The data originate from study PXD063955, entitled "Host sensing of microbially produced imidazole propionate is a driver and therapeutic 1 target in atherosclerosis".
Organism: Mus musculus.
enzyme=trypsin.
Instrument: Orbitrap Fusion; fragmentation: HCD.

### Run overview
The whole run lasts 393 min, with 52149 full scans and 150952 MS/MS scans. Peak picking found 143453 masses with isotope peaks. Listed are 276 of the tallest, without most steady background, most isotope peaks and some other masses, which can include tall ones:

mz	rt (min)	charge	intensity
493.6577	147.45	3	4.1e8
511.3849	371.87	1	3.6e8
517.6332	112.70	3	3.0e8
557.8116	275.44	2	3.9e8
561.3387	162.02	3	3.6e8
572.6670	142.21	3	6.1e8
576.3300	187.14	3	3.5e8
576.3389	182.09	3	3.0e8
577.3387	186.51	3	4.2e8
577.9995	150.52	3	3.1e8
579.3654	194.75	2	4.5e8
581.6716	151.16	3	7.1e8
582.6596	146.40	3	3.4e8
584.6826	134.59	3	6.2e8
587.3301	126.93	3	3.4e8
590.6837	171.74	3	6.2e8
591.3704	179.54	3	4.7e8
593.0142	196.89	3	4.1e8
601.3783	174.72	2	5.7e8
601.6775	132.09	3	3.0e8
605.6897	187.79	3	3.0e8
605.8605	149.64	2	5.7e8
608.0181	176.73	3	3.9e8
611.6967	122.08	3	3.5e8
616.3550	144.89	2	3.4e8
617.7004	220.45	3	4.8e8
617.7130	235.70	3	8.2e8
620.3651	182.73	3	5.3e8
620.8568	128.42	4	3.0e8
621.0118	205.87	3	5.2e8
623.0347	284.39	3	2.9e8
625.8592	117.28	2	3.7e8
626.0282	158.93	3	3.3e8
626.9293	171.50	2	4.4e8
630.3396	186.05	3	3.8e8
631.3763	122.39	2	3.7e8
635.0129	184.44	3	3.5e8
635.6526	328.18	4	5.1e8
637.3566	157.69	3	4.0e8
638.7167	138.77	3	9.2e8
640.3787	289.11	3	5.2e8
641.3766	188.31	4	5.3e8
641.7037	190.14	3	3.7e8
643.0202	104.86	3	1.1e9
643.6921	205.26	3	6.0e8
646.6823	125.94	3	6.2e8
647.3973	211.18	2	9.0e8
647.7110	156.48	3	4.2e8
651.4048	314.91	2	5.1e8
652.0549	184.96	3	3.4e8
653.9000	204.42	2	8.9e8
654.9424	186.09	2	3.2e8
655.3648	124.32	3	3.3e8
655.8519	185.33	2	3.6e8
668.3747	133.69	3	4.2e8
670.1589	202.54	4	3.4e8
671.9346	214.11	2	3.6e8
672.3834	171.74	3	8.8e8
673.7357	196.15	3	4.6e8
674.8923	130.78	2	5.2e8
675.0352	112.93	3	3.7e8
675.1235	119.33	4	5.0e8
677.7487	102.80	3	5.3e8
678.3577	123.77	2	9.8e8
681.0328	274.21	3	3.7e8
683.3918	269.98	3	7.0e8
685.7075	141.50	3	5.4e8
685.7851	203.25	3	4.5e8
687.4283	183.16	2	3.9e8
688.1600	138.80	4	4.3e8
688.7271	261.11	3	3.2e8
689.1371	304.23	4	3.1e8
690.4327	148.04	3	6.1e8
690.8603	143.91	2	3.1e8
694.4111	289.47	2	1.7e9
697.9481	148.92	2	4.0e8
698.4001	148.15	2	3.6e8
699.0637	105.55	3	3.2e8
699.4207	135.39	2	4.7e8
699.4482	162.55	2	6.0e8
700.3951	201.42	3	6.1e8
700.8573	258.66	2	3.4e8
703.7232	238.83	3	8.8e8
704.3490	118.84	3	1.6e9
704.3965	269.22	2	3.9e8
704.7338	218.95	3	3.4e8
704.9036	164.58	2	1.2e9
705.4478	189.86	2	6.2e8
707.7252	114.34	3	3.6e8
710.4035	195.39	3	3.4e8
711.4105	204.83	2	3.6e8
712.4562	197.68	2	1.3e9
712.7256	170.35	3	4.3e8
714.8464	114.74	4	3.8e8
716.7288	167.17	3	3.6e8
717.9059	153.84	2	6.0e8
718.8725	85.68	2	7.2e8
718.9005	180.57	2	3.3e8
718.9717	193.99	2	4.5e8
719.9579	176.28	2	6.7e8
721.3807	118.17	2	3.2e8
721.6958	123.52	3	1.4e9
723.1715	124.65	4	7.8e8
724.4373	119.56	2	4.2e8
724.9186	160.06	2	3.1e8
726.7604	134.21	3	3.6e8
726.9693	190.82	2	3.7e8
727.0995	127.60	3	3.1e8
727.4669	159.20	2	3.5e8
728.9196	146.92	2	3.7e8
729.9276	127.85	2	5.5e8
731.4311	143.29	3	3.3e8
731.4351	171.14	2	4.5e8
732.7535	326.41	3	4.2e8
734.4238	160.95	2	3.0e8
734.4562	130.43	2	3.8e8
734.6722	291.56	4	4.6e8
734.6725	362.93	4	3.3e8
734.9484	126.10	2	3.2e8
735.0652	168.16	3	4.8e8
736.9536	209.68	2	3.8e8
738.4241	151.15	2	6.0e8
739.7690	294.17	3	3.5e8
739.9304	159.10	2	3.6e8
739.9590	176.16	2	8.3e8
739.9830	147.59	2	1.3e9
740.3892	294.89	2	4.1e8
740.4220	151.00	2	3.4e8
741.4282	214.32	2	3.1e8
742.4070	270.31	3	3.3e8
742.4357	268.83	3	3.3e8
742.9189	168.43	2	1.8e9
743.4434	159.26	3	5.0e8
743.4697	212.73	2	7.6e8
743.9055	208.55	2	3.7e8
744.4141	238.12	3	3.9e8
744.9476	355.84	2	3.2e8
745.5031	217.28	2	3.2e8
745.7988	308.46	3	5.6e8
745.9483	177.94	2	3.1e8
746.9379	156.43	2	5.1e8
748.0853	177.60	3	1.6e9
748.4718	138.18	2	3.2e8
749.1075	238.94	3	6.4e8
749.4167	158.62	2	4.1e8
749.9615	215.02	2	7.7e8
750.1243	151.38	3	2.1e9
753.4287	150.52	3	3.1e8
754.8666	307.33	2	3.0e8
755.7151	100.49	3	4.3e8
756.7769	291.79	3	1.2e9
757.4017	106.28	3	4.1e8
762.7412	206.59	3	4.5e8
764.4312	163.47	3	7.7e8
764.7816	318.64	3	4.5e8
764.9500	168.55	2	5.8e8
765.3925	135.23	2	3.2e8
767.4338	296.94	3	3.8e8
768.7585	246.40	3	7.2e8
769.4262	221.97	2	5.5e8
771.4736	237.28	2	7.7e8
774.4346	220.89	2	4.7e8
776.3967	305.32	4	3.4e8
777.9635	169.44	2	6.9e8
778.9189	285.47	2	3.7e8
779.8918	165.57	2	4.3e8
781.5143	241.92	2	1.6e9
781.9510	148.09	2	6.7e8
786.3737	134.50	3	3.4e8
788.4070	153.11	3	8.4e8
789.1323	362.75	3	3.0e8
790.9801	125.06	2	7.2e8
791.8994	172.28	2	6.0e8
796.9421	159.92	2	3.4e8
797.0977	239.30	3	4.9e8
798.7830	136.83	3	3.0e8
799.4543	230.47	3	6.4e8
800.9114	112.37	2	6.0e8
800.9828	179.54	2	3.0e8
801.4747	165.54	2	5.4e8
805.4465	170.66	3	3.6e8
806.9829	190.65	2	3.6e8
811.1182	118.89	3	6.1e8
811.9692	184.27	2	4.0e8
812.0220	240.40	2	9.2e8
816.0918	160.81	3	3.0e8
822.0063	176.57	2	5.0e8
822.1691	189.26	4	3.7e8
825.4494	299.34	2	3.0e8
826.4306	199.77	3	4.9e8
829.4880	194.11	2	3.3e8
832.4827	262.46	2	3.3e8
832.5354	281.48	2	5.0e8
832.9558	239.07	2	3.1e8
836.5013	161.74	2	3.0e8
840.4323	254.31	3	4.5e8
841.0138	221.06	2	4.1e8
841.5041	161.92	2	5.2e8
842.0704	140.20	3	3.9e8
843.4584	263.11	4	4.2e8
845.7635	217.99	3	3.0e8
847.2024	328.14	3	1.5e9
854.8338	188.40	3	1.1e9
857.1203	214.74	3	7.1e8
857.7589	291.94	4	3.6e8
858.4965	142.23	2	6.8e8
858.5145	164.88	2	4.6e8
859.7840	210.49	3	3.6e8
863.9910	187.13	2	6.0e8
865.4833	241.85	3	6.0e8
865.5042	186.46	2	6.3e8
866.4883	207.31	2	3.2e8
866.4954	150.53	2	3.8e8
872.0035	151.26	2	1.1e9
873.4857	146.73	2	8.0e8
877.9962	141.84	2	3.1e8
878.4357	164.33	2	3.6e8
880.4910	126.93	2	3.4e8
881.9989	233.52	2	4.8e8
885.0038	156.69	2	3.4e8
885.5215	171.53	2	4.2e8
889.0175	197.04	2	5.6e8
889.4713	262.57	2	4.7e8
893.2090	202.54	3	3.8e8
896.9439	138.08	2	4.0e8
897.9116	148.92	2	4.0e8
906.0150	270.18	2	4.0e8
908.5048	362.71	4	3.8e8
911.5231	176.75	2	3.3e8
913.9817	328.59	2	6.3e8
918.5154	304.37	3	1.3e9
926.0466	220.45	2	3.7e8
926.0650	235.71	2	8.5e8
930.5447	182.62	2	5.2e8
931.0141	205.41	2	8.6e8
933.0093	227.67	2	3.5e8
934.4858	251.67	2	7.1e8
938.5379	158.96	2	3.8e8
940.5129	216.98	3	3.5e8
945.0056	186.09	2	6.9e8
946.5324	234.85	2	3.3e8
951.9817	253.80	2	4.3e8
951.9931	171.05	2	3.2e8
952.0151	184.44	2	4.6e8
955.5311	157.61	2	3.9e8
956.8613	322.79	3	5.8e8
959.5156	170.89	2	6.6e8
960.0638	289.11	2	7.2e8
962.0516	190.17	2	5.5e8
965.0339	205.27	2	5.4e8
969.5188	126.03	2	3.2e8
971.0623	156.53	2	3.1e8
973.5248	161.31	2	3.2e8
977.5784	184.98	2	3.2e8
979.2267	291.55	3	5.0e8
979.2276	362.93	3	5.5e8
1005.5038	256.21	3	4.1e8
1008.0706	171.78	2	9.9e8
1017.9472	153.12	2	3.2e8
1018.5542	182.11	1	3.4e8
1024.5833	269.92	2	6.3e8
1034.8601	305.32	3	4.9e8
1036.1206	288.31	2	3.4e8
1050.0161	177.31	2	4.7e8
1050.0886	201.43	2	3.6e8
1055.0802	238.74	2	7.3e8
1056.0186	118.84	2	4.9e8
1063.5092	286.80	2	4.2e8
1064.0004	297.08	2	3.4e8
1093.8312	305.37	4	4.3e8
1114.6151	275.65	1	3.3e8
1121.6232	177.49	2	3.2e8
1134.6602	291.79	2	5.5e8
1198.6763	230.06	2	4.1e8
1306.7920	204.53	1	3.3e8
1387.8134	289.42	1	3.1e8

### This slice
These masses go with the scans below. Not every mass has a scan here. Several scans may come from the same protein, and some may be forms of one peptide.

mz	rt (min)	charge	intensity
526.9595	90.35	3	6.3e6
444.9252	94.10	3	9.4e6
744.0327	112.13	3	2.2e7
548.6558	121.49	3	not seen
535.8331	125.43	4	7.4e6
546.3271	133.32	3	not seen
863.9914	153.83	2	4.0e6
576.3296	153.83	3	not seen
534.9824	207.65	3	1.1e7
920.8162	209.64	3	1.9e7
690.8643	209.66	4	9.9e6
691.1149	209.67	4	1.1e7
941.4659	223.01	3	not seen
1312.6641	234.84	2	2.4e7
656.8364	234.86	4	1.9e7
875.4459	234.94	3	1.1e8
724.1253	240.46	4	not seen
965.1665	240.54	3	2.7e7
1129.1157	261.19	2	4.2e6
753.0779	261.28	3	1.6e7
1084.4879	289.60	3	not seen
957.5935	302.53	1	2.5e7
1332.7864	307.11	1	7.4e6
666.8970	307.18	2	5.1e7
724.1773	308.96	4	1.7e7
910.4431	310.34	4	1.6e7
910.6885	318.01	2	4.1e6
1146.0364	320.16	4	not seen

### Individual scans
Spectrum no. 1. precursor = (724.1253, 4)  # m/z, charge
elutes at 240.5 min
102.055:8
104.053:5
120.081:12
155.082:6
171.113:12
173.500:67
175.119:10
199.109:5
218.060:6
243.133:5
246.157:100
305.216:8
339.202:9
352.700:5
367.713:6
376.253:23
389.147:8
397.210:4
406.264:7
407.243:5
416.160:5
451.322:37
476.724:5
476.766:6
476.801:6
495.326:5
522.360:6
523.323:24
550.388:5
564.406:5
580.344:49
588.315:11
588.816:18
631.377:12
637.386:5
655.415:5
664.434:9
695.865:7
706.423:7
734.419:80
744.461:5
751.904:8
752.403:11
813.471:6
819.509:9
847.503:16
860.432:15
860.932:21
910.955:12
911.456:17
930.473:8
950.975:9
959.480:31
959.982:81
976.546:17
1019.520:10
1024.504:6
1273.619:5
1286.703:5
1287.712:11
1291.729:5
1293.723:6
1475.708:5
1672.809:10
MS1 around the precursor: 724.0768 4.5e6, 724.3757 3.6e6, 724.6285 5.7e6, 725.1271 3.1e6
Ions assigned: 175.119 (y1); 246.157 (y2); 1019.520 (y9); 588.315 (y10++); 751.904 (y13++); 860.432 (y15++); 910.955 (y16++); 959.480 (y17++); 376.253 (b1); 523.323 (b2); 580.344 (b3); 734.419 (b5); 847.503 (b6); 976.546 (b7); 1273.619 (y11-NH3); 950.975 (y17-NH3++); 495.326 (a2); 706.423 (a5); 819.509 (a6); 155.082 (GP internal); 171.113 (GL internal); 199.109 (PT internal); 218.060 (GC[Carbamidomethyl] internal); 243.133 (LE internal); 397.210 (PGLE internal); 416.160 (PTGC[Carbamidomethyl] internal); 102.055 (imm(E)); 120.081 (imm(F)); 305.216 (whole tag); 752.403 (y13++ iso1); 860.932 (y15++ iso1); 911.456 (y16++ iso1)
Proposed peptide: [TMTpro]-AFGPGLEPTGC[Carbamidomethyl]IVDRPAEFTIDAR
Certainty: 0.99
Protein: Filamin-C (Flnc, Q8VHX6)

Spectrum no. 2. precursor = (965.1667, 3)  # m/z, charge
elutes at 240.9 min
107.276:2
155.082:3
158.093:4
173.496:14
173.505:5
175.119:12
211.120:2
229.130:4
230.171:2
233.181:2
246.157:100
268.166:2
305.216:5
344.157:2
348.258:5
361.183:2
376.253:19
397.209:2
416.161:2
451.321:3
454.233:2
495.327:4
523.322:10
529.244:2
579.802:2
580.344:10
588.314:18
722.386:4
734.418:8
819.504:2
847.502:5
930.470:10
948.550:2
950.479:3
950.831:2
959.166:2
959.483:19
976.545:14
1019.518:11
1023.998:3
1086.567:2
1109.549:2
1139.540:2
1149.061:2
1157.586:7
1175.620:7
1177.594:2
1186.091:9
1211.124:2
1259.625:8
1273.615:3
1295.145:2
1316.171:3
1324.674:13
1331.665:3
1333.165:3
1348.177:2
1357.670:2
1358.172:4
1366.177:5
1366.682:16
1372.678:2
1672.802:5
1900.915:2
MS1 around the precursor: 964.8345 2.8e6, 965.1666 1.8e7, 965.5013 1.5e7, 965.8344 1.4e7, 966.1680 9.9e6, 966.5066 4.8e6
Same neutral mass as scan 1, in a different charge state and at about the same time. Shared peaks include scan 1's b5, b6, b7, y1, y2, y9, y10++ and y17++.
Ions assigned: 175.119 (y1); 246.157 (y2); 361.183 (y3); 722.386 (y6); 1019.518 (y9); 1175.620 (y10); 588.314 (y10++); 959.483 (y17++); 1023.998 (y18++); 1157.586 (y21++); 1186.091 (y22++); 1259.625 (y23++); 376.253 (b1); 523.322 (b2); 580.344 (b3); 734.418 (b5); 847.502 (b6); 976.545 (b7); 1086.567 (b18++); 1324.674 (b22++); 158.093 (y1-NH3); 229.130 (y2-NH3); 344.157 (y3-NH3); 579.802 (y10-NH3++); 1273.615 (y11-NH3); 1372.678 (y12-NH3); 1900.915 (y17-NH3); 950.479 (y17-H2O++); 1149.061 (y21-NH3++); 1316.171 (b22-NH3++); 348.258 (a1); 495.327 (a2); 819.504 (a6); 948.550 (a7); 959.166 (prec-H2O+++); 155.082 (GP internal); 268.166 (PGL internal); 397.209 (PGLE internal); 416.161 (PTGC[Carbamidomethyl] internal); 529.244 (PTGC[Carbamidomethyl]I internal); 305.216 (whole tag)
Proposed peptide: [TMTpro]-AFGPGLEPTGC[Carbamidomethyl]IVDRPAEFTIDAR
Certainty: 0.99
Protein: Filamin-C (Flnc, Q8VHX6)

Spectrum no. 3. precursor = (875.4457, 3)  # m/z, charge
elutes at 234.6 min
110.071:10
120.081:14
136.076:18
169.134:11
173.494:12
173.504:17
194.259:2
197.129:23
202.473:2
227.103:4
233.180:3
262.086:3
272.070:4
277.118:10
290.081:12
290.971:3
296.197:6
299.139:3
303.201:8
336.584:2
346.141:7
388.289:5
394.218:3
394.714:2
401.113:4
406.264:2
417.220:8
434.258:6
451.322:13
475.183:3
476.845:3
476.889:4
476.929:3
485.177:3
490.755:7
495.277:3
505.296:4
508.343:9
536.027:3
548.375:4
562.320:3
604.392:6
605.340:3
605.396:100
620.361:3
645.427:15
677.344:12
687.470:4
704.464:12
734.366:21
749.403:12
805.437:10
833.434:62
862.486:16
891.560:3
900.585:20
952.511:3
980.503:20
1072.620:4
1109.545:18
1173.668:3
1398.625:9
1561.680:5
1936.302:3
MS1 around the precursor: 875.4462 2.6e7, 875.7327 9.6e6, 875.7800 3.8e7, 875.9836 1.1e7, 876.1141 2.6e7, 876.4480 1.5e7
Ions assigned: 451.322 (y1); 508.343 (y2); 605.396 (y3); 303.201 (y3++); 704.464 (y4); 900.585 (y6); 434.258 (b1); 505.296 (b2); 562.320 (b3); 677.344 (b4); 734.366 (b5); 833.434 (b6); 980.503 (b7); 1109.545 (b8); 1398.625 (b10); 1561.680 (b11); 406.264 (a1); 805.437 (a6); 952.511 (a7); 169.134 (PV-CO internal); 197.129 (PV internal); 262.086 (EC[Carbamidomethyl]-CO internal); 272.070 (EC[Carbamidomethyl]-H2O internal); 277.118 (FE internal); 290.081 (EC[Carbamidomethyl] internal); 296.197 (PVV internal); 120.081 (imm(F)); 136.076 (imm(Y))
Proposed peptide: [TMTpro]-EAGDGVFEC[Carbamidomethyl]EYYPVVPGK[TMTpro]
Certainty: 0.99
Protein: Filamin-C (Flnc, Q8VHX6)
Likely interfering peptide: [TMTpro]-ESVELPLTHPEYYEEMGIK[TMTpro]PPK[TMTpro] [z=4] - 548.375 (y2); 620.361 (b3); 645.427 (y3); 749.403 (b4); 862.486 (b5); 1072.620 (b7); 1173.668 (b8)

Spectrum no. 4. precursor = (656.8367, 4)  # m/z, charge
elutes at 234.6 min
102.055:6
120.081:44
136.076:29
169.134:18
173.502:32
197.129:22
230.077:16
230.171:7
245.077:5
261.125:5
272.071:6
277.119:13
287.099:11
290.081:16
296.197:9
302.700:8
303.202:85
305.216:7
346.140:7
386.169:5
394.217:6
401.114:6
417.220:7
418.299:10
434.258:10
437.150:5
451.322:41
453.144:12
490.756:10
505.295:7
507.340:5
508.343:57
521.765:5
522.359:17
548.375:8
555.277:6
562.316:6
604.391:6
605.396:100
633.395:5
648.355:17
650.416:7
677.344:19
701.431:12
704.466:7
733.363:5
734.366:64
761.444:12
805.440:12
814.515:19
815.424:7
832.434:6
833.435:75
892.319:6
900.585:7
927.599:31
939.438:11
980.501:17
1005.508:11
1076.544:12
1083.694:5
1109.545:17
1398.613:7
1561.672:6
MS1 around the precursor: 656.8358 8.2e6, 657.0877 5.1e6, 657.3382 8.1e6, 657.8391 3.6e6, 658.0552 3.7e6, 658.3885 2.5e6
Same neutral mass as scan 3, at another charge and at about the same time. Shared peaks include scan 3's b10, b11, y1, y2, y3, y3++, y4 and y6.
Ions assigned: 451.322 (y1); 508.343 (y2); 605.396 (y3); 303.202 (y3++); 704.466 (y4); 900.585 (y6); 434.258 (b1); 505.295 (b2); 562.316 (b3); 677.344 (b4); 734.366 (b5); 833.435 (b6); 980.501 (b7); 1109.545 (b8); 1398.613 (b10); 1561.672 (b11); 815.424 (b6-H2O); 805.440 (a6); 169.134 (PV-CO internal); 197.129 (PV internal); 230.077 (GDG internal); 261.125 (YP internal); 272.071 (EC[Carbamidomethyl]-H2O internal); 277.119 (FE internal); 290.081 (EC[Carbamidomethyl] internal); 296.197 (PVV internal); 437.150 (FEC[Carbamidomethyl] internal); 453.144 (C[Carbamidomethyl]EY internal); 102.055 (imm(E)); 120.081 (imm(F)); 136.076 (imm(Y)); 305.216 (whole tag)
Proposed peptide: [TMTpro]-EAGDGVFEC[Carbamidomethyl]EYYPVVPGK[TMTpro]
Certainty: 0.99
Protein: Filamin-C (Flnc, Q8VHX6)

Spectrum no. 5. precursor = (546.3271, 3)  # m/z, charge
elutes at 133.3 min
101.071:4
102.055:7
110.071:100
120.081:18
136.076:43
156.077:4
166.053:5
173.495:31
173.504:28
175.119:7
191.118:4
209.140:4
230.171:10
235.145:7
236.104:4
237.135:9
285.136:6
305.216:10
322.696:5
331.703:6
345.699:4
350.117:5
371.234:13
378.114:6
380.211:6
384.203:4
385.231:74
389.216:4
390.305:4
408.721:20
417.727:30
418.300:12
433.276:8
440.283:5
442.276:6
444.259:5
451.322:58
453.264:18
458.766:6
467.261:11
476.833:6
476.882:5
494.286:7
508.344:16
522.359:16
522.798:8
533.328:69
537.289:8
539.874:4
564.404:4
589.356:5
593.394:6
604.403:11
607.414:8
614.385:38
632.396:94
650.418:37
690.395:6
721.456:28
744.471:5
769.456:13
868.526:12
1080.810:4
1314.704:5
Ions assigned: 451.322 (y1); 522.359 (y2); 593.394 (y3); 650.418 (y4); 721.456 (y5); 868.526 (y6); 418.300 (b1); 533.328 (b2); 632.396 (b3); 769.456 (b4); 385.231 (b4++); 458.766 (b5++); 494.286 (b6++); 522.798 (b7++); 614.385 (b3-H2O); 390.305 (a1); 604.403 (a3); 209.140 (VH-CO internal); 237.135 (VH internal); 285.136 (HF internal); 384.203 (VHF internal); 110.071 (imm(H)); 120.081 (imm(F)); 305.216 (whole tag)
Proposed peptide: [TMTpro]-LDVHFAGAAK[TMTpro]
Certainty: 0.99
Protein: Filamin-C (Flnc, Q8VHX6)

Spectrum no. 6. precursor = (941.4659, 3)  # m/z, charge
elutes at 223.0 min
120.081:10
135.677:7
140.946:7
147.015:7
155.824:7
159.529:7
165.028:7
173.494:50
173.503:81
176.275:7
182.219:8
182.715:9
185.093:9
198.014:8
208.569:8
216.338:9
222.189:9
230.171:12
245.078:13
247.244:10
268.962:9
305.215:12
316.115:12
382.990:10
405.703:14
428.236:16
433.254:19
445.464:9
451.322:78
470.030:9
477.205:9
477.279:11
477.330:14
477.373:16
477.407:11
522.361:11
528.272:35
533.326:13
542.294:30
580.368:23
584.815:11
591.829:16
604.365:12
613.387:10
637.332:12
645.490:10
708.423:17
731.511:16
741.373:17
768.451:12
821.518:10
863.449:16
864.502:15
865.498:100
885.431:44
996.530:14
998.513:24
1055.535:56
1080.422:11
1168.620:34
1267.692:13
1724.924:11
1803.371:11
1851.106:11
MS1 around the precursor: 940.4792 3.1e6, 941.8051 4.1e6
Ions assigned: 451.322 (y1); 580.368 (y2); 768.451 (y4); 865.498 (y5); 433.254 (y5++); 996.530 (y6); 741.373 (b4); 885.431 (b6); 998.513 (b7); 1055.535 (b8); 1168.620 (b9); 1267.692 (b10); 316.115 (DEA internal); 305.215 (whole tag)
Proposed peptide: [TMTpro]-YSDASGLGLVDEADEMPSTEK[TMTpro]
Certainty: 0.99
Protein: Filamin-C (Flnc, Q8VHX6)

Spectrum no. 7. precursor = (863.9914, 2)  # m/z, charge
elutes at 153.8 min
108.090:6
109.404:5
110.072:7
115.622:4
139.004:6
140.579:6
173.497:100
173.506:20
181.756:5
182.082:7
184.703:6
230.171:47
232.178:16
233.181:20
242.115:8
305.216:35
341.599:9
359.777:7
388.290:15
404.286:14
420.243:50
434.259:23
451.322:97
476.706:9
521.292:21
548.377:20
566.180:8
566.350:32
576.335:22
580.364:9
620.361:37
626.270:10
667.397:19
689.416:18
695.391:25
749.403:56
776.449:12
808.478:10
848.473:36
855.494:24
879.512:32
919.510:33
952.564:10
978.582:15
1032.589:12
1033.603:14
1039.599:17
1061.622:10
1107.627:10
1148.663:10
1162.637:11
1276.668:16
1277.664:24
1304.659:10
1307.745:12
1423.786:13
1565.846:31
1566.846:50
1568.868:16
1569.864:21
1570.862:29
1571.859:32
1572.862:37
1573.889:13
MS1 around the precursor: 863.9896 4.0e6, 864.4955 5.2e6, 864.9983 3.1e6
Ions assigned: 451.322 (y1); 566.350 (y2); 695.391 (y3); 808.478 (y4); 879.512 (y5); 978.582 (y6); 1107.627 (y7); 1307.745 (y9); 420.243 (b1); 521.292 (b2); 620.361 (b3); 749.403 (b4); 848.473 (b5); 919.510 (b6); 1032.589 (b7); 1276.668 (b9); 305.216 (whole tag); 1277.664 (b9 iso1)
Proposed peptide: [TMTpro]-DTVEVALEDK[TMTpro]
Certainty: 0.99
Protein: Filamin-C (Flnc, Q8VHX6)
Likely interfering peptide: [TMTpro]-EAALSTALSEK[TMTpro] [z=2] - 576.335 (b3); 580.364 (y2); 667.397 (y3); 689.416 (b4); 776.449 (b5); 952.564 (y6); 1039.599 (y7); 1061.622 (b8)

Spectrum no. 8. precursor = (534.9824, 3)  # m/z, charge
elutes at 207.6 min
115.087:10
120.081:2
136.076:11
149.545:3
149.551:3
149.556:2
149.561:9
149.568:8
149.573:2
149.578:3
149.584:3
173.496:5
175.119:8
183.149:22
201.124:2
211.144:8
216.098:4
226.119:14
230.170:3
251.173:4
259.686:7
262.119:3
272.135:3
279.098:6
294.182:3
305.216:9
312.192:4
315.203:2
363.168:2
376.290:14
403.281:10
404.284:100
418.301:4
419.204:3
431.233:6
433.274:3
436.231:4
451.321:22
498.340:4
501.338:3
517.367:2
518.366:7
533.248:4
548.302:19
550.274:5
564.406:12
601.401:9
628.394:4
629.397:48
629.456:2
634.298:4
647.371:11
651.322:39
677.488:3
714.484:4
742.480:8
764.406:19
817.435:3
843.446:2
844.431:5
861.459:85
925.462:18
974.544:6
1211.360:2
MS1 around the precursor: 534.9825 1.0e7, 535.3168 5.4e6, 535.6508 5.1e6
Ions assigned: 175.119 (y1); 436.231 (y3); 550.274 (y4); 651.322 (y5); 764.406 (y6); 861.459 (y7); 431.233 (y7++); 974.544 (y8); 404.284 (b1); 501.338 (b2); 629.397 (b3); 742.480 (b4); 272.135 (y2-NH3); 419.204 (y3-NH3); 533.248 (y4-NH3); 634.298 (y5-NH3); 843.446 (y7-H2O); 844.431 (y7-NH3); 376.290 (a1); 601.401 (a3); 714.484 (a4); 183.149 (LP-CO internal); 211.144 (LP internal); 216.098 (TN internal); 226.119 (PQ internal); 262.119 (NF internal); 294.182 (PIT-H2O internal); 312.192 (PIT internal); 363.168 (TNF internal); 120.081 (imm(F)); 305.216 (whole tag)
Proposed peptide: [TMTpro]-VPQLPITNFNR
Certainty: 0.99
Protein: Filamin-C (Flnc, Q8VHX6)

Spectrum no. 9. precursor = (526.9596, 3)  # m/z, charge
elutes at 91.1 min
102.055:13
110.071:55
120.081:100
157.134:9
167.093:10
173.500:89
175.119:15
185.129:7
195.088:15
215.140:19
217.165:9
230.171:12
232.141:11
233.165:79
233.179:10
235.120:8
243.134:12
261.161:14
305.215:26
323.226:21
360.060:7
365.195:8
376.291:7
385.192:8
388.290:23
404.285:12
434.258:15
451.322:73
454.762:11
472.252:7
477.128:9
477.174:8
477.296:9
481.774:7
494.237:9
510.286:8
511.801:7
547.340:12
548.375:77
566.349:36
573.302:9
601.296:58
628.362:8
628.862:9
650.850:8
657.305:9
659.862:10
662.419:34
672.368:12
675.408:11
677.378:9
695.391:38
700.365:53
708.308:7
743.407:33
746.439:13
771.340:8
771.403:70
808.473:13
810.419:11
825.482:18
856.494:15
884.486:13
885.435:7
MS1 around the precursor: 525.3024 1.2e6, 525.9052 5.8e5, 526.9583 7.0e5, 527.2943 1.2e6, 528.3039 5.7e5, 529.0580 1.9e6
Against scan 7, the neutral mass is about 148.11 Da lighter. The peaks in common include that scan's y1, y2, y3 and y4. Shifted by that mass: scan 7's b3 to 472.252 (b4 here), b4 to 601.296 (b5 here), b5 to 700.365 (b6 here), b6 to 771.403 (b7 here), b7 to 884.486 (b8 here).
Ions assigned: 451.322 (y1); 566.349 (y2); 695.391 (y3); 808.473 (y4); 472.252 (b4); 601.296 (b5); 700.365 (b6); 771.403 (b7); 884.486 (b8); 677.378 (y3-H2O); 573.302 (a5); 672.368 (a6); 743.407 (a7); 856.494 (a8); 102.055 (imm(E)); 305.215 (whole tag)
Proposed peptide: RDTVEVALEDK[TMTpro]
Certainty: 0.99
Protein: Filamin-C (Flnc, Q8VHX6)

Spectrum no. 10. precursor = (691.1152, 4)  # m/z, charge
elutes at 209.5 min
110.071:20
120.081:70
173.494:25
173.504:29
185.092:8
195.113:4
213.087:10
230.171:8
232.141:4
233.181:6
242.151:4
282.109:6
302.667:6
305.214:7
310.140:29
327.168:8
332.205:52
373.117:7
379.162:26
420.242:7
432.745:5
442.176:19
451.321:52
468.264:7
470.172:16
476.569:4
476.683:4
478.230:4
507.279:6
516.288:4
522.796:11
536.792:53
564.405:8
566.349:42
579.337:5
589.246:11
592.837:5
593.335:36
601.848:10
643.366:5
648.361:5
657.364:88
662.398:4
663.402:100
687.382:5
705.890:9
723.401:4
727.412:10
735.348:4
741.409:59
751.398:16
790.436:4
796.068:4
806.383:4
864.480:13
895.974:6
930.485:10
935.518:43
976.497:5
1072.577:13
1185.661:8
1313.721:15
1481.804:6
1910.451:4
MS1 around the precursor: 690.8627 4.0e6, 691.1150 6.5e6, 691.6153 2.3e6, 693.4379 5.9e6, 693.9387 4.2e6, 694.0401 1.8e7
Ions assigned: 451.321 (y1); 566.349 (y2); 663.402 (y3); 332.205 (y3++); 420.242 (b1); 507.279 (b2); 751.398 (b4); 864.480 (b5); 935.518 (b6); 1072.577 (b7); 536.792 (b7++); 1185.661 (b8); 593.335 (b8++); 1313.721 (b9); 657.364 (b9++); 705.890 (b10++); 1481.804 (b11); 741.409 (b11++); 895.974 (b14++); 648.361 (b9-H2O++); 723.401 (a4); 185.092 (SP internal); 195.113 (PP internal); 213.087 (PD internal); 242.151 (IQ internal); 310.140 (PPD internal); 373.117 (PDC[Carbamidomethyl] internal); 470.172 (PPDC[Carbamidomethyl] internal); 478.230 (PAPPD internal); 110.071 (imm(H)); 120.081 (imm(F)); 305.214 (whole tag)
Proposed peptide: [TMTpro]-DSPFIAHIQPAPPDC[Carbamidomethyl]FPDK[TMTpro] with an M+1 precursor
Certainty: 0.99
Protein: Filamin-C (Flnc, Q8VHX6)

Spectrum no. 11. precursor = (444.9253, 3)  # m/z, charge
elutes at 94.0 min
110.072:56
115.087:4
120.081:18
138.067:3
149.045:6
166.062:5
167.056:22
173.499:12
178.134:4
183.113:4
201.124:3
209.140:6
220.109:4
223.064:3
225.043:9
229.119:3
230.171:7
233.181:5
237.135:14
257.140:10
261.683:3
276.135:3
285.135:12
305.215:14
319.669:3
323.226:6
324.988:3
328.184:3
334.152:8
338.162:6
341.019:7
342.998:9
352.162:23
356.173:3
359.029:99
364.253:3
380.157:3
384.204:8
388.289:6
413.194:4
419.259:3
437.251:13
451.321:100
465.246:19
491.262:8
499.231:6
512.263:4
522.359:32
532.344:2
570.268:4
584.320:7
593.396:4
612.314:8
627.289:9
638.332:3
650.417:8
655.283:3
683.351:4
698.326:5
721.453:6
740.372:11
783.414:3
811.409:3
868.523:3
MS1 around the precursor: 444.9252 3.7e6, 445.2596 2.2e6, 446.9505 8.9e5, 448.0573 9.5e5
Against scan 5, the neutral mass is about 304.21 Da lighter. The peaks in common include scan 5's y1, y2, y3, y4, y5 and y6. Moved by the same mass: scan 5's b2 to 229.119, b3 to 328.184, b4 to 465.246.
Ions assigned: 451.321 (y1); 522.359 (y2); 261.683 (y2++); 593.396 (y3); 650.417 (y4); 721.453 (y5); 868.523 (y6); 229.119 (b2); 328.184 (b3); 465.246 (b4); 612.314 (b5); 683.351 (b6); 740.372 (b7); 811.409 (b8); 201.124 (a2); 437.251 (a4); 584.320 (a5); 783.414 (a8); 209.140 (VH-CO internal); 237.135 (VH internal); 257.140 (HF-CO internal); 276.135 (FAG internal); 285.135 (HF internal); 352.162 (DVH internal); 356.173 (HFA internal); 384.204 (VHF internal); 413.194 (HFAG internal); 499.231 (DVHF internal); 110.072 (imm(H)); 120.081 (imm(F)); 305.215 (whole tag)
Proposed peptide: LDVHFAGAAK[TMTpro]
Certainty: 0.99
Protein: Filamin-C (Flnc, Q8VHX6)

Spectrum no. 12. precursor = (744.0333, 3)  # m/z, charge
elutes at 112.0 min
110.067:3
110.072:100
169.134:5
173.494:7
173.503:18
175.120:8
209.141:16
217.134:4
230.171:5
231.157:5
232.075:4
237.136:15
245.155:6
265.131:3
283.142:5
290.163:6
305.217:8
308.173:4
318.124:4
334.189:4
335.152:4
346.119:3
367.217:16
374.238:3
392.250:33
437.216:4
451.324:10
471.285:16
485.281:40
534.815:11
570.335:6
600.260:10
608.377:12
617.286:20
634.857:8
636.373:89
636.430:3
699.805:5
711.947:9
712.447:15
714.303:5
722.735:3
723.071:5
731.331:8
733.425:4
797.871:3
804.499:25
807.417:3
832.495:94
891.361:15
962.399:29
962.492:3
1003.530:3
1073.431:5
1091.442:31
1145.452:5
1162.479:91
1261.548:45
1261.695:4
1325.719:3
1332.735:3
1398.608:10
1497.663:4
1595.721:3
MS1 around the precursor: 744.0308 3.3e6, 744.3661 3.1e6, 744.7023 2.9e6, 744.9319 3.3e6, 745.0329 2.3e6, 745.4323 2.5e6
Ions assigned: 175.120 (y1); 335.152 (y2); 617.286 (y5); 731.331 (y6); 891.361 (y7); 962.399 (y8); 1091.442 (y9); 1162.479 (y10); 1261.548 (y11); 1398.608 (y12); 699.805 (y12++); 797.871 (y14++); 392.250 (b1); 636.373 (b3); 733.425 (b4); 832.495 (b5); 485.281 (b6++); 534.815 (b7++); 570.335 (b8++); 634.857 (b9++); 807.417 (b12++); 318.124 (y2-NH3); 600.260 (y5-NH3); 714.303 (y6-NH3); 1073.431 (y9-H2O); 1145.452 (y10-NH3); 608.377 (a3); 804.499 (a5); 209.141 (VH-CO internal); 232.075 (AC[Carbamidomethyl] internal); 237.136 (VH internal); 283.142 (PNA internal); 308.173 (HVA internal); 334.189 (PVH internal); 346.119 (AC[Carbamidomethyl]N internal); 437.216 (HVAE internal); 110.072 (imm(H)); 305.217 (whole tag)
Proposed peptide: [TMTpro]-SPFPVHVAEAC[Carbamidomethyl]NPNAC[Carbamidomethyl]R
Certainty: 0.99
Protein: Filamin-C (Flnc, Q8VHX6)

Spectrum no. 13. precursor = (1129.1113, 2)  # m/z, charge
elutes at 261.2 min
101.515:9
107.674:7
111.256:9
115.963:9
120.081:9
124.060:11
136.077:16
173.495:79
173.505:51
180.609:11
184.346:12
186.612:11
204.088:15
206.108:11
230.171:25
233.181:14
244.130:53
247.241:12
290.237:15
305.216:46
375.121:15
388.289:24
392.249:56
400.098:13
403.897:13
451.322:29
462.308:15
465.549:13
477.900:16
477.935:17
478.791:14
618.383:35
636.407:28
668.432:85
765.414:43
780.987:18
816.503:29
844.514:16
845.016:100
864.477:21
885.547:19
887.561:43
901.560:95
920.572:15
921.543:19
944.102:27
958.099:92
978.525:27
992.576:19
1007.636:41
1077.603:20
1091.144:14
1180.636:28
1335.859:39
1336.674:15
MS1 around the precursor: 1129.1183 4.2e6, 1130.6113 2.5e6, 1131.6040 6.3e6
Ions assigned: 451.322 (y1); 636.407 (y3); 921.543 (y6); 992.576 (y7); 1180.636 (y9); 392.249 (b1); 765.414 (b4); 864.477 (b5); 978.525 (b6); 1077.603 (b7); 120.081 (imm(F)); 305.216 (whole tag)
Proposed peptide: [TMTpro]-SPFEVNVGMALGDANK[TMTpro]
Certainty: 0.99
Protein: Filamin-C (Flnc, Q8VHX6)

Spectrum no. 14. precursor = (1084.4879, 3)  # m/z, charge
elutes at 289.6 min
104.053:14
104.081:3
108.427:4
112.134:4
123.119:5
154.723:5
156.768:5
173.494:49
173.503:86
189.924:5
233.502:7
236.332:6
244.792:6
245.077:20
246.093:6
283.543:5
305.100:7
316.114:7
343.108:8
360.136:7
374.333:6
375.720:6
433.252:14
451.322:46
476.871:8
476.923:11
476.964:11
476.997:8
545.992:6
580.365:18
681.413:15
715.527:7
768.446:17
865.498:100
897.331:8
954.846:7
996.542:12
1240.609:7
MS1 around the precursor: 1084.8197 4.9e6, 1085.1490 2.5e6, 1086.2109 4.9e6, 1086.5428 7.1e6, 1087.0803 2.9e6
Compared with scan 6, this peptide measures about 429.07 Da heavier. Shared peaks include scan 6's y1, y2, y4, y5, y5++ and y6.
Ions assigned: 451.322 (y1); 580.365 (y2); 681.413 (y3); 768.446 (y4); 865.498 (y5); 433.252 (y5++); 996.542 (y6); 1240.609 (y8); 305.100 (b2); 897.331 (b7); 375.720 (y4-H2O++); 245.077 (DE internal); 246.093 (MN internal); 316.114 (DEA internal); 360.136 (MNN internal); 104.053 (imm(M))
Proposed peptide: [Acetyl]-MMNNSNYSDASGLGLVDEADEMPSTEK[TMTpro]
Certainty: 0.90
Protein: Filamin-C (Flnc, Q8VHX6)

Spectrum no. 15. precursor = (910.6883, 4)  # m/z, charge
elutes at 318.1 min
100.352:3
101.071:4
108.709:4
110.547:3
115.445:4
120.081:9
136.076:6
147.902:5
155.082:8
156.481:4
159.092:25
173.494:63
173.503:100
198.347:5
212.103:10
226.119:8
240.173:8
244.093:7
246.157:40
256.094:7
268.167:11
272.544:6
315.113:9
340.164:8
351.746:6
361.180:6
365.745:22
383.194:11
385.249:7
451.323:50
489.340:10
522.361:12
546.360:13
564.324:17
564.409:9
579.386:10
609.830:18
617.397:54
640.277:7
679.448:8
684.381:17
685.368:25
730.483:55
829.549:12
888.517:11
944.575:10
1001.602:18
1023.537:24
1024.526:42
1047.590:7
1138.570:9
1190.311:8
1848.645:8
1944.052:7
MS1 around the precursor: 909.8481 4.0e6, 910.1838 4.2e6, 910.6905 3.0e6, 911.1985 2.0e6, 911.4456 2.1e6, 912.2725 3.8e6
Ions assigned: 246.157 (y2); 361.180 (y3); 685.368 (y6); 1024.526 (y9); 489.340 (b2); 546.360 (b3); 617.397 (b4); 730.483 (b5); 829.549 (b6); 944.575 (b7); 226.119 (APG internal); 268.167 (PGL internal); 340.164 (PNQ internal); 640.277 (PGLC[Carbamidomethyl]PD internal); 101.071 (imm(Q)); 159.092 (imm(W))
Proposed peptide: [TMTpro]-ALGALVDNC[Carbamidomethyl]APGLC[Carbamidomethyl]PDWEAWDPNQPVQN[Deamidated]AR
Certainty: 0.75
Competing matches: [TMTpro]-ALGALVDNC[Carbamidomethyl]APGLC[Carbamidomethyl]PDWEAWDPNQPVQNAR with an M+1 precursor (0.05)
Protein: Filamin-C (Flnc, Q8VHX6), if the peptide is right

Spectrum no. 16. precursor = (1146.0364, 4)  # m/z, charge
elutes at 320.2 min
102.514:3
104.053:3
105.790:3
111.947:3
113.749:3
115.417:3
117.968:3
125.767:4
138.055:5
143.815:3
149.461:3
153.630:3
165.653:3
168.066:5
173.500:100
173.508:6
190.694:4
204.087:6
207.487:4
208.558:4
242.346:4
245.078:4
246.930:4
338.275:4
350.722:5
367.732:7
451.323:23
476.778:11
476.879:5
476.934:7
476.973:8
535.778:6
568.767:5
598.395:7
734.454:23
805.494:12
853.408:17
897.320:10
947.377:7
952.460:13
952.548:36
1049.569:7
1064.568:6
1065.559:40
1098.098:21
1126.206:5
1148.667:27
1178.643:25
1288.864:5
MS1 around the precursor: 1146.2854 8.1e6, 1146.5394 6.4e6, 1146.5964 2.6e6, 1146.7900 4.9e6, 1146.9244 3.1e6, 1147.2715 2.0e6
Compared with scan 14, this peptide measures about 1329.67 Da heavier. Recurring here: that scan's b7 and y1. Shifted by that mass, divided by the ion's charge: that scan's y5++ to 1098.098 (y14++ here).
Ions assigned: 451.323 (y1); 734.454 (y3); 367.732 (y3++); 805.494 (y4); 1049.569 (y6); 1098.098 (y14++); 897.320 (b7); 104.053 (imm(M))
Proposed peptide: [Acetyl]-MMNNSNYSDASGLGLVDEADEMPSTEK[TMTpro]DLAEDAPWK[TMTpro]
Certainty: 0.60
Protein: Filamin-C (Flnc, Q8VHX6), if the peptide is right

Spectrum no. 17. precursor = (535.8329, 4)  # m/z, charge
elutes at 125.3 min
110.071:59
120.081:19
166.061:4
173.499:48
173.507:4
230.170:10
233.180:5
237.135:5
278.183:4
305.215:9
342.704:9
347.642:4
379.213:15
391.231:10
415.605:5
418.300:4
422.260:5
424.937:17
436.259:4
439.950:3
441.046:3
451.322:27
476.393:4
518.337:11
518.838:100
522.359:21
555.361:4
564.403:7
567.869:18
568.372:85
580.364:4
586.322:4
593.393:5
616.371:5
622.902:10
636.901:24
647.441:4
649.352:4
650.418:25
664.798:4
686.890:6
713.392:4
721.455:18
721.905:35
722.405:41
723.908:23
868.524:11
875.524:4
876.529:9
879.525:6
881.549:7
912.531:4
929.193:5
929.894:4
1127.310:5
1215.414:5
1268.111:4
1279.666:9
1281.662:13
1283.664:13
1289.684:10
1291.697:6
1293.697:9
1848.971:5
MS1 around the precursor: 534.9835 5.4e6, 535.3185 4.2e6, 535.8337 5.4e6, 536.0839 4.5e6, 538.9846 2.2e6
Compared with scan 5, this peptide measures about 503.34 Da heavier. The peaks in common include that scan's y1, y2, y3, y4, y5 and y6. Shifted by that mass, divided by the ion's charge: scan 5's b4++ to 636.901 (b6++ here).
Ions assigned: 451.322 (y1); 522.359 (y2); 593.393 (y3); 650.418 (y4); 721.455 (y5); 868.524 (y6); 518.838 (b4++); 568.372 (b5++); 636.901 (b6++); 424.937 (b6+++); 237.135 (VH internal); 110.071 (imm(H)); 120.081 (imm(F)); 305.215 (whole tag)
Proposed peptide: [TMTpro]-AK[TMTpro]LDVHFAGAAK[TMTpro]
Certainty: 0.99
Protein: Filamin-C (Flnc, Q8VHX6)

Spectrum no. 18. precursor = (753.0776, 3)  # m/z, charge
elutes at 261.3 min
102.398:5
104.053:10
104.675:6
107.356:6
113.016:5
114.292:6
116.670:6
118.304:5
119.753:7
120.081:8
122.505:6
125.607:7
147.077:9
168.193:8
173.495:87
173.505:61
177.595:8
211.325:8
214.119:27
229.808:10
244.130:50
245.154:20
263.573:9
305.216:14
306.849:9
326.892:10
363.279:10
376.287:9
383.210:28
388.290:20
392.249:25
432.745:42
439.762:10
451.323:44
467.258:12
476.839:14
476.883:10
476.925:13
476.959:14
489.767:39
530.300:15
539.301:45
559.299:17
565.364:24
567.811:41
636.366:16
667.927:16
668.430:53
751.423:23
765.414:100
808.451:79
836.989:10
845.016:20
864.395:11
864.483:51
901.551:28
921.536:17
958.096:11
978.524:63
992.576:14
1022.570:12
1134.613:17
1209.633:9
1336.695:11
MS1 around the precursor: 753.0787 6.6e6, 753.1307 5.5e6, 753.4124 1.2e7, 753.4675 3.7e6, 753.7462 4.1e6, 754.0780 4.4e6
The same neutral mass as scan 13, at another charge and at about the same time. Shared peaks include that scan's b1, b4, b5, b6, y1, y6 and y7.
Ions assigned: 451.323 (y1); 565.364 (y2); 751.423 (y4); 808.451 (y5); 921.536 (y6); 992.576 (y7); 392.249 (b1); 636.366 (b3); 765.414 (b4); 864.483 (b5); 978.524 (b6); 1134.613 (b8); 1336.695 (b10); 104.053 (imm(M)); 120.081 (imm(F)); 305.216 (whole tag)
Proposed peptide: [TMTpro]-SPFEVNVGMALGDANK[TMTpro]
Certainty: 0.99
Protein: Filamin-C (Flnc, Q8VHX6)

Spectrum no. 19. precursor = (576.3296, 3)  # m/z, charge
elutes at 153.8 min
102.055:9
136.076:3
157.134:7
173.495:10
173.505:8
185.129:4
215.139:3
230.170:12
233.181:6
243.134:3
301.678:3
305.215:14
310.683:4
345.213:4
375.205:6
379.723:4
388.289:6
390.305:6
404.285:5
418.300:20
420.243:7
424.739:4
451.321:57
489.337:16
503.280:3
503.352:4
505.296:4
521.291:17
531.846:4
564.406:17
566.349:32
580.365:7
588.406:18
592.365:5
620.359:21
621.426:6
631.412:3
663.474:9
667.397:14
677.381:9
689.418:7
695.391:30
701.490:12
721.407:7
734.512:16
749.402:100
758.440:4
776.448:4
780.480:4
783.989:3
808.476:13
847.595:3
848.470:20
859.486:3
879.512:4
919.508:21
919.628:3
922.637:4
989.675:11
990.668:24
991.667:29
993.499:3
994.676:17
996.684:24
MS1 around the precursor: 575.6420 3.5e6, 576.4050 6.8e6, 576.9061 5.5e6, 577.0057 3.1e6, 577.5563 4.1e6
Same neutral mass as scan 7, in a different charge state and at about the same time. The peaks in common include that scan's b4, b5, b6, y1, y2, y3, y4 and y5.
Ions assigned: 451.321 (y1); 566.349 (y2); 695.391 (y3); 808.476 (y4); 879.512 (y5); 420.243 (b1); 521.291 (b2); 620.359 (b3); 749.402 (b4); 848.470 (b5); 919.508 (b6); 677.381 (y3-H2O); 503.280 (b2-H2O); 592.365 (a3); 721.407 (a4); 157.134 (AL-CO internal); 185.129 (AL internal); 215.139 (LE-CO internal); 243.134 (LE internal); 102.055 (imm(E)); 305.215 (whole tag)
Proposed peptide: [TMTpro]-DTVEVALEDK[TMTpro]
Certainty: 0.99
Protein: Filamin-C (Flnc, Q8VHX6)
Likely interfering peptide: [TMTpro]-EAALSTALSEK[TMTpro] [z=3] - 505.296 (b2); 580.365 (y2); 667.397 (y3); 689.418 (b4); 776.448 (b5); 780.480 (y4)

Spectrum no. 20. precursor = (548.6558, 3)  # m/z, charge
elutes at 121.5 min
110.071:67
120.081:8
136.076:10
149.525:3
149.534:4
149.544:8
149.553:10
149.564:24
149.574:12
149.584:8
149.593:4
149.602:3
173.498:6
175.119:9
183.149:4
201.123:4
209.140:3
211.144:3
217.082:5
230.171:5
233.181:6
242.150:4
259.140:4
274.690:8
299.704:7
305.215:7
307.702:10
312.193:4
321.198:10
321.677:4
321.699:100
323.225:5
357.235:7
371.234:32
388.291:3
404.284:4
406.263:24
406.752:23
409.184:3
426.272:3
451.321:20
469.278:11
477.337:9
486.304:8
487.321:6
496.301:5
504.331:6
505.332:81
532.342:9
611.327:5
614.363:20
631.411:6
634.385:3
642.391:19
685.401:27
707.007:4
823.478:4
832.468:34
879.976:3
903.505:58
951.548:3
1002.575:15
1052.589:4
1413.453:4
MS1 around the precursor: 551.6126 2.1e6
Ions assigned: 175.119 (y1); 486.304 (y4); 614.363 (y6); 685.401 (y7); 832.468 (y8); 903.505 (y9); 1002.575 (y10); 406.263 (b1); 505.332 (b2); 642.391 (b3); 321.699 (b3++); 371.234 (b4++); 406.752 (b5++); 259.140 (y2-NH3); 469.278 (y4-NH3); 487.321 (b2-H2O); 477.337 (a2); 183.149 (PI-CO internal); 211.144 (PI internal); 312.193 (PIT internal); 110.071 (imm(H)); 120.081 (imm(F)); 305.215 (whole tag)
Proposed peptide: [TMTpro]-TVHVAFAGAPITR
Certainty: 0.99
Protein: Filamin-C (Flnc, Q8VHX6)

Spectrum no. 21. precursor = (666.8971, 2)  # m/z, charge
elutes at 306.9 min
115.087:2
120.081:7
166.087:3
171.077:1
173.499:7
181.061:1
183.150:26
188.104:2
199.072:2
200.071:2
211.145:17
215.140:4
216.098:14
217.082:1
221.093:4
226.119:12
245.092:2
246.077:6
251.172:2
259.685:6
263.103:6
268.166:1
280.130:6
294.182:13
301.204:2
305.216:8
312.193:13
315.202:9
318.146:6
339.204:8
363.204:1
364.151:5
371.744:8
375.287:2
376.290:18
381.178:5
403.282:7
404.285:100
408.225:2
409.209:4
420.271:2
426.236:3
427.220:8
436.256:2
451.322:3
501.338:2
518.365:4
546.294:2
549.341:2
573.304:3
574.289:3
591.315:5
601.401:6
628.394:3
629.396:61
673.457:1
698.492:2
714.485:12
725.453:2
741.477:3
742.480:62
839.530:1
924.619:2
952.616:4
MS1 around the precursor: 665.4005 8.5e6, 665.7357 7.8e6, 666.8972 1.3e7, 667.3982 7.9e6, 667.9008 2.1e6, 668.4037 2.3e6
Against scan 8, the neutral mass is about 270.15 Da lighter. The peaks in common include that scan's b1, b2, b3 and b4. Moved by the same mass: scan 8's y3 to 166.087 (y1 here), y4 to 280.130 (y2 here), y5 to 381.178 (y3 here), y7 to 591.315 (y5 here).
Ions assigned: 166.087 (y1); 280.130 (y2); 381.178 (y3); 591.315 (y5); 404.285 (b1); 501.338 (b2); 629.396 (b3); 742.480 (b4); 839.530 (b5); 952.616 (b6); 263.103 (y2-NH3); 364.151 (y3-NH3); 573.304 (y5-H2O); 574.289 (y5-NH3); 725.453 (b4-NH3); 376.290 (a1); 601.401 (a3); 714.485 (a4); 924.619 (a6); 183.150 (LP-CO internal); 188.104 (TN-CO internal); 211.145 (LP internal); 215.140 (IT internal); 216.098 (TN internal); 226.119 (PQ internal); 294.182 (PIT-H2O internal); 312.193 (PIT internal); 339.204 (PQL internal); 426.236 (PITN internal); 436.256 (PQLP internal); 549.341 (PQLPI internal); 120.081 (imm(F)); 305.216 (whole tag)
Proposed peptide: [TMTpro]-VPQLPITNF
Certainty: 0.99
Protein: Filamin-C (Flnc, Q8VHX6)

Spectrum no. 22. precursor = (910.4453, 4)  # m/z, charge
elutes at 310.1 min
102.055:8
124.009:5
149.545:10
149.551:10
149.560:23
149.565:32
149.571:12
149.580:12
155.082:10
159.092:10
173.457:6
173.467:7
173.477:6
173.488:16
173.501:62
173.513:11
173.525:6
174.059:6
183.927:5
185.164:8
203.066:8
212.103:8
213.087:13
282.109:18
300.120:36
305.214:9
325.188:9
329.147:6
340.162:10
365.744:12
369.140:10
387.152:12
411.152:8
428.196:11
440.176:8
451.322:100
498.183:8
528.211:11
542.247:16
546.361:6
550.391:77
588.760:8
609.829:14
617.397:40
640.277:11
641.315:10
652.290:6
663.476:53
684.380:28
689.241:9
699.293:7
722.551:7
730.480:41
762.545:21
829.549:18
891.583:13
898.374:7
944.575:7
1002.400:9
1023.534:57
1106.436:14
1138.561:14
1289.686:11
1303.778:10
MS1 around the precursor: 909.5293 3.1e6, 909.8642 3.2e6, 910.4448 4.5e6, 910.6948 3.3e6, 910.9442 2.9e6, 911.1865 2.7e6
Ions assigned: 684.380 (y6); 1023.534 (y9); 1138.561 (y10); 546.361 (b3); 617.397 (b4); 730.480 (b5); 829.549 (b6); 944.575 (b7); 1289.686 (b10); 325.188 (QPV internal); 329.147 (VDN internal); 340.162 (PNQ internal); 428.196 (PGLC[Carbamidomethyl] internal); 528.211 (PDWE internal); 640.277 (PGLC[Carbamidomethyl]PD internal); 102.055 (imm(E)); 159.092 (imm(W)); 305.214 (whole tag)
Proposed peptide: [TMTpro]-ALGALVDNC[Carbamidomethyl]APGLC[Carbamidomethyl]PDWEAWDPNQPVQNAR
Certainty: 0.90
Protein: Filamin-C (Flnc, Q8VHX6)

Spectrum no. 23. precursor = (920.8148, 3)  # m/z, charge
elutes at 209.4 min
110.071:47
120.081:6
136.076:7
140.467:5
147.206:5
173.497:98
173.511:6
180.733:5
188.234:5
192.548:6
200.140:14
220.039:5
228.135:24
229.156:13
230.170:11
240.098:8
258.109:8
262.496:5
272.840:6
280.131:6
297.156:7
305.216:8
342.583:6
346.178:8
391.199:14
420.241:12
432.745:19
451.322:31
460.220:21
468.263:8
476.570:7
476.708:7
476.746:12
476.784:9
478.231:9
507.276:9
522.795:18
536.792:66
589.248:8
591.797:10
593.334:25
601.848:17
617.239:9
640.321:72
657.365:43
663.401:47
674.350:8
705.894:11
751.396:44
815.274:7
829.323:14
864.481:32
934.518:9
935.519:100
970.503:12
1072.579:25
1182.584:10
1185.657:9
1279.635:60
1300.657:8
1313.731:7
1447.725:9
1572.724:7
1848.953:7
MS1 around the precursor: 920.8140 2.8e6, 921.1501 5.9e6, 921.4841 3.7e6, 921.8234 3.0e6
Ions assigned: 451.322 (y1); 663.401 (y3); 970.503 (y5); 1182.584 (y7); 591.797 (y7++); 1279.635 (y8); 640.321 (y8++); 1447.725 (y10); 420.241 (b1); 507.276 (b2); 751.396 (b4); 864.481 (b5); 935.519 (b6); 1072.579 (b7); 536.792 (b7++); 1185.657 (b8); 593.334 (b8++); 1313.731 (b9); 657.365 (b9++); 705.894 (b10++); 476.746 (y5-H2O++); 297.156 (QPA internal); 478.231 (PAPPD internal); 617.239 (PPDC[Carbamidomethyl]F internal); 110.071 (imm(H)); 120.081 (imm(F)); 305.216 (whole tag)
Proposed peptide: [TMTpro]-DSPFIAHIQPAPPDC[Carbamidomethyl]FPDK[TMTpro]
Certainty: 0.99
Protein: Filamin-C (Flnc, Q8VHX6)

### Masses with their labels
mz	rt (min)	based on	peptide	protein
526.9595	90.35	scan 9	RDTVEVALEDK[TMTpro]	Flnc
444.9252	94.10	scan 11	LDVHFAGAAK[TMTpro]	Flnc
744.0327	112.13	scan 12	[TMTpro]-SPFPVHVAEAC[Carbamidomethyl]NPNAC[Carbamidomethyl]R	Flnc
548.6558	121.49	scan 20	[TMTpro]-TVHVAFAGAPITR	Flnc
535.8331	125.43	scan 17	[TMTpro]-AK[TMTpro]LDVHFAGAAK[TMTpro]	Flnc
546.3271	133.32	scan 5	[TMTpro]-LDVHFAGAAK[TMTpro]	Flnc
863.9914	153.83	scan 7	[TMTpro]-DTVEVALEDK[TMTpro]	Flnc
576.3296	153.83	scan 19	[TMTpro]-DTVEVALEDK[TMTpro]	Flnc
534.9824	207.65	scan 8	[TMTpro]-VPQLPITNFNR	Flnc
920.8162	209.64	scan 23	[TMTpro]-DSPFIAHIQPAPPDC[Carbamidomethyl]FPDK[TMTpro]	Flnc
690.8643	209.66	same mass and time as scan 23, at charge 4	[TMTpro]-DSPFIAHIQPAPPDC[Carbamidomethyl]FPDK[TMTpro]	Flnc
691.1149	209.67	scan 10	[TMTpro]-DSPFIAHIQPAPPDC[Carbamidomethyl]FPDK[TMTpro] with an M+1 precursor	Flnc
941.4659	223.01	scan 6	[TMTpro]-YSDASGLGLVDEADEMPSTEK[TMTpro]	Flnc
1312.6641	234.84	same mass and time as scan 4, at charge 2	[TMTpro]-EAGDGVFEC[Carbamidomethyl]EYYPVVPGK[TMTpro]	Flnc
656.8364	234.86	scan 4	[TMTpro]-EAGDGVFEC[Carbamidomethyl]EYYPVVPGK[TMTpro]	Flnc
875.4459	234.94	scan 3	[TMTpro]-EAGDGVFEC[Carbamidomethyl]EYYPVVPGK[TMTpro]	Flnc
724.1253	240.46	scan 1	[TMTpro]-AFGPGLEPTGC[Carbamidomethyl]IVDRPAEFTIDAR	Flnc
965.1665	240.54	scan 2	[TMTpro]-AFGPGLEPTGC[Carbamidomethyl]IVDRPAEFTIDAR	Flnc
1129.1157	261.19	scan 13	[TMTpro]-SPFEVNVGMALGDANK[TMTpro]	Flnc
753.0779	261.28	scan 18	[TMTpro]-SPFEVNVGMALGDANK[TMTpro]	Flnc
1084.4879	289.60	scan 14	[Acetyl]-MMNNSNYSDASGLGLVDEADEMPSTEK[TMTpro]	Flnc
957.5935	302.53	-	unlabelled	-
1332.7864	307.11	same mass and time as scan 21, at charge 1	[TMTpro]-VPQLPITNF	Flnc
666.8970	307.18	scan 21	[TMTpro]-VPQLPITNF	Flnc
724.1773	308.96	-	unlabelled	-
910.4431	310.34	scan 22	[TMTpro]-ALGALVDNC[Carbamidomethyl]APGLC[Carbamidomethyl]PDWEAWDPNQPVQNAR	Flnc
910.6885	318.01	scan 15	[TMTpro]-ALGALVDNC[Carbamidomethyl]APGLC[Carbamidomethyl]PDWEAWDPNQPVQN[Deamidated]AR (uncertain)	Flnc, if the peptide is right
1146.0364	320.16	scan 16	[Acetyl]-MMNNSNYSDASGLGLVDEADEMPSTEK[TMTpro]DLAEDAPWK[TMTpro] (uncertain)	Flnc, if the peptide is right

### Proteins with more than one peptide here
- Scans 1, 2, 3, 4, 5, 6, 7, 8, 9, 10, 11, 12, 13, 14, 17, 18, 19, 20, 21, 22 and 23: 15 peptides of Filamin-C (Flnc, Q8VHX6). These scans cover residues 1-27, 174-184, 191-220, 363-378, 422-432, 450-479, 528-545, 652-670, 673-696 and 901-912 of its 2726 residues. Scans 15 and 16 may belong here too.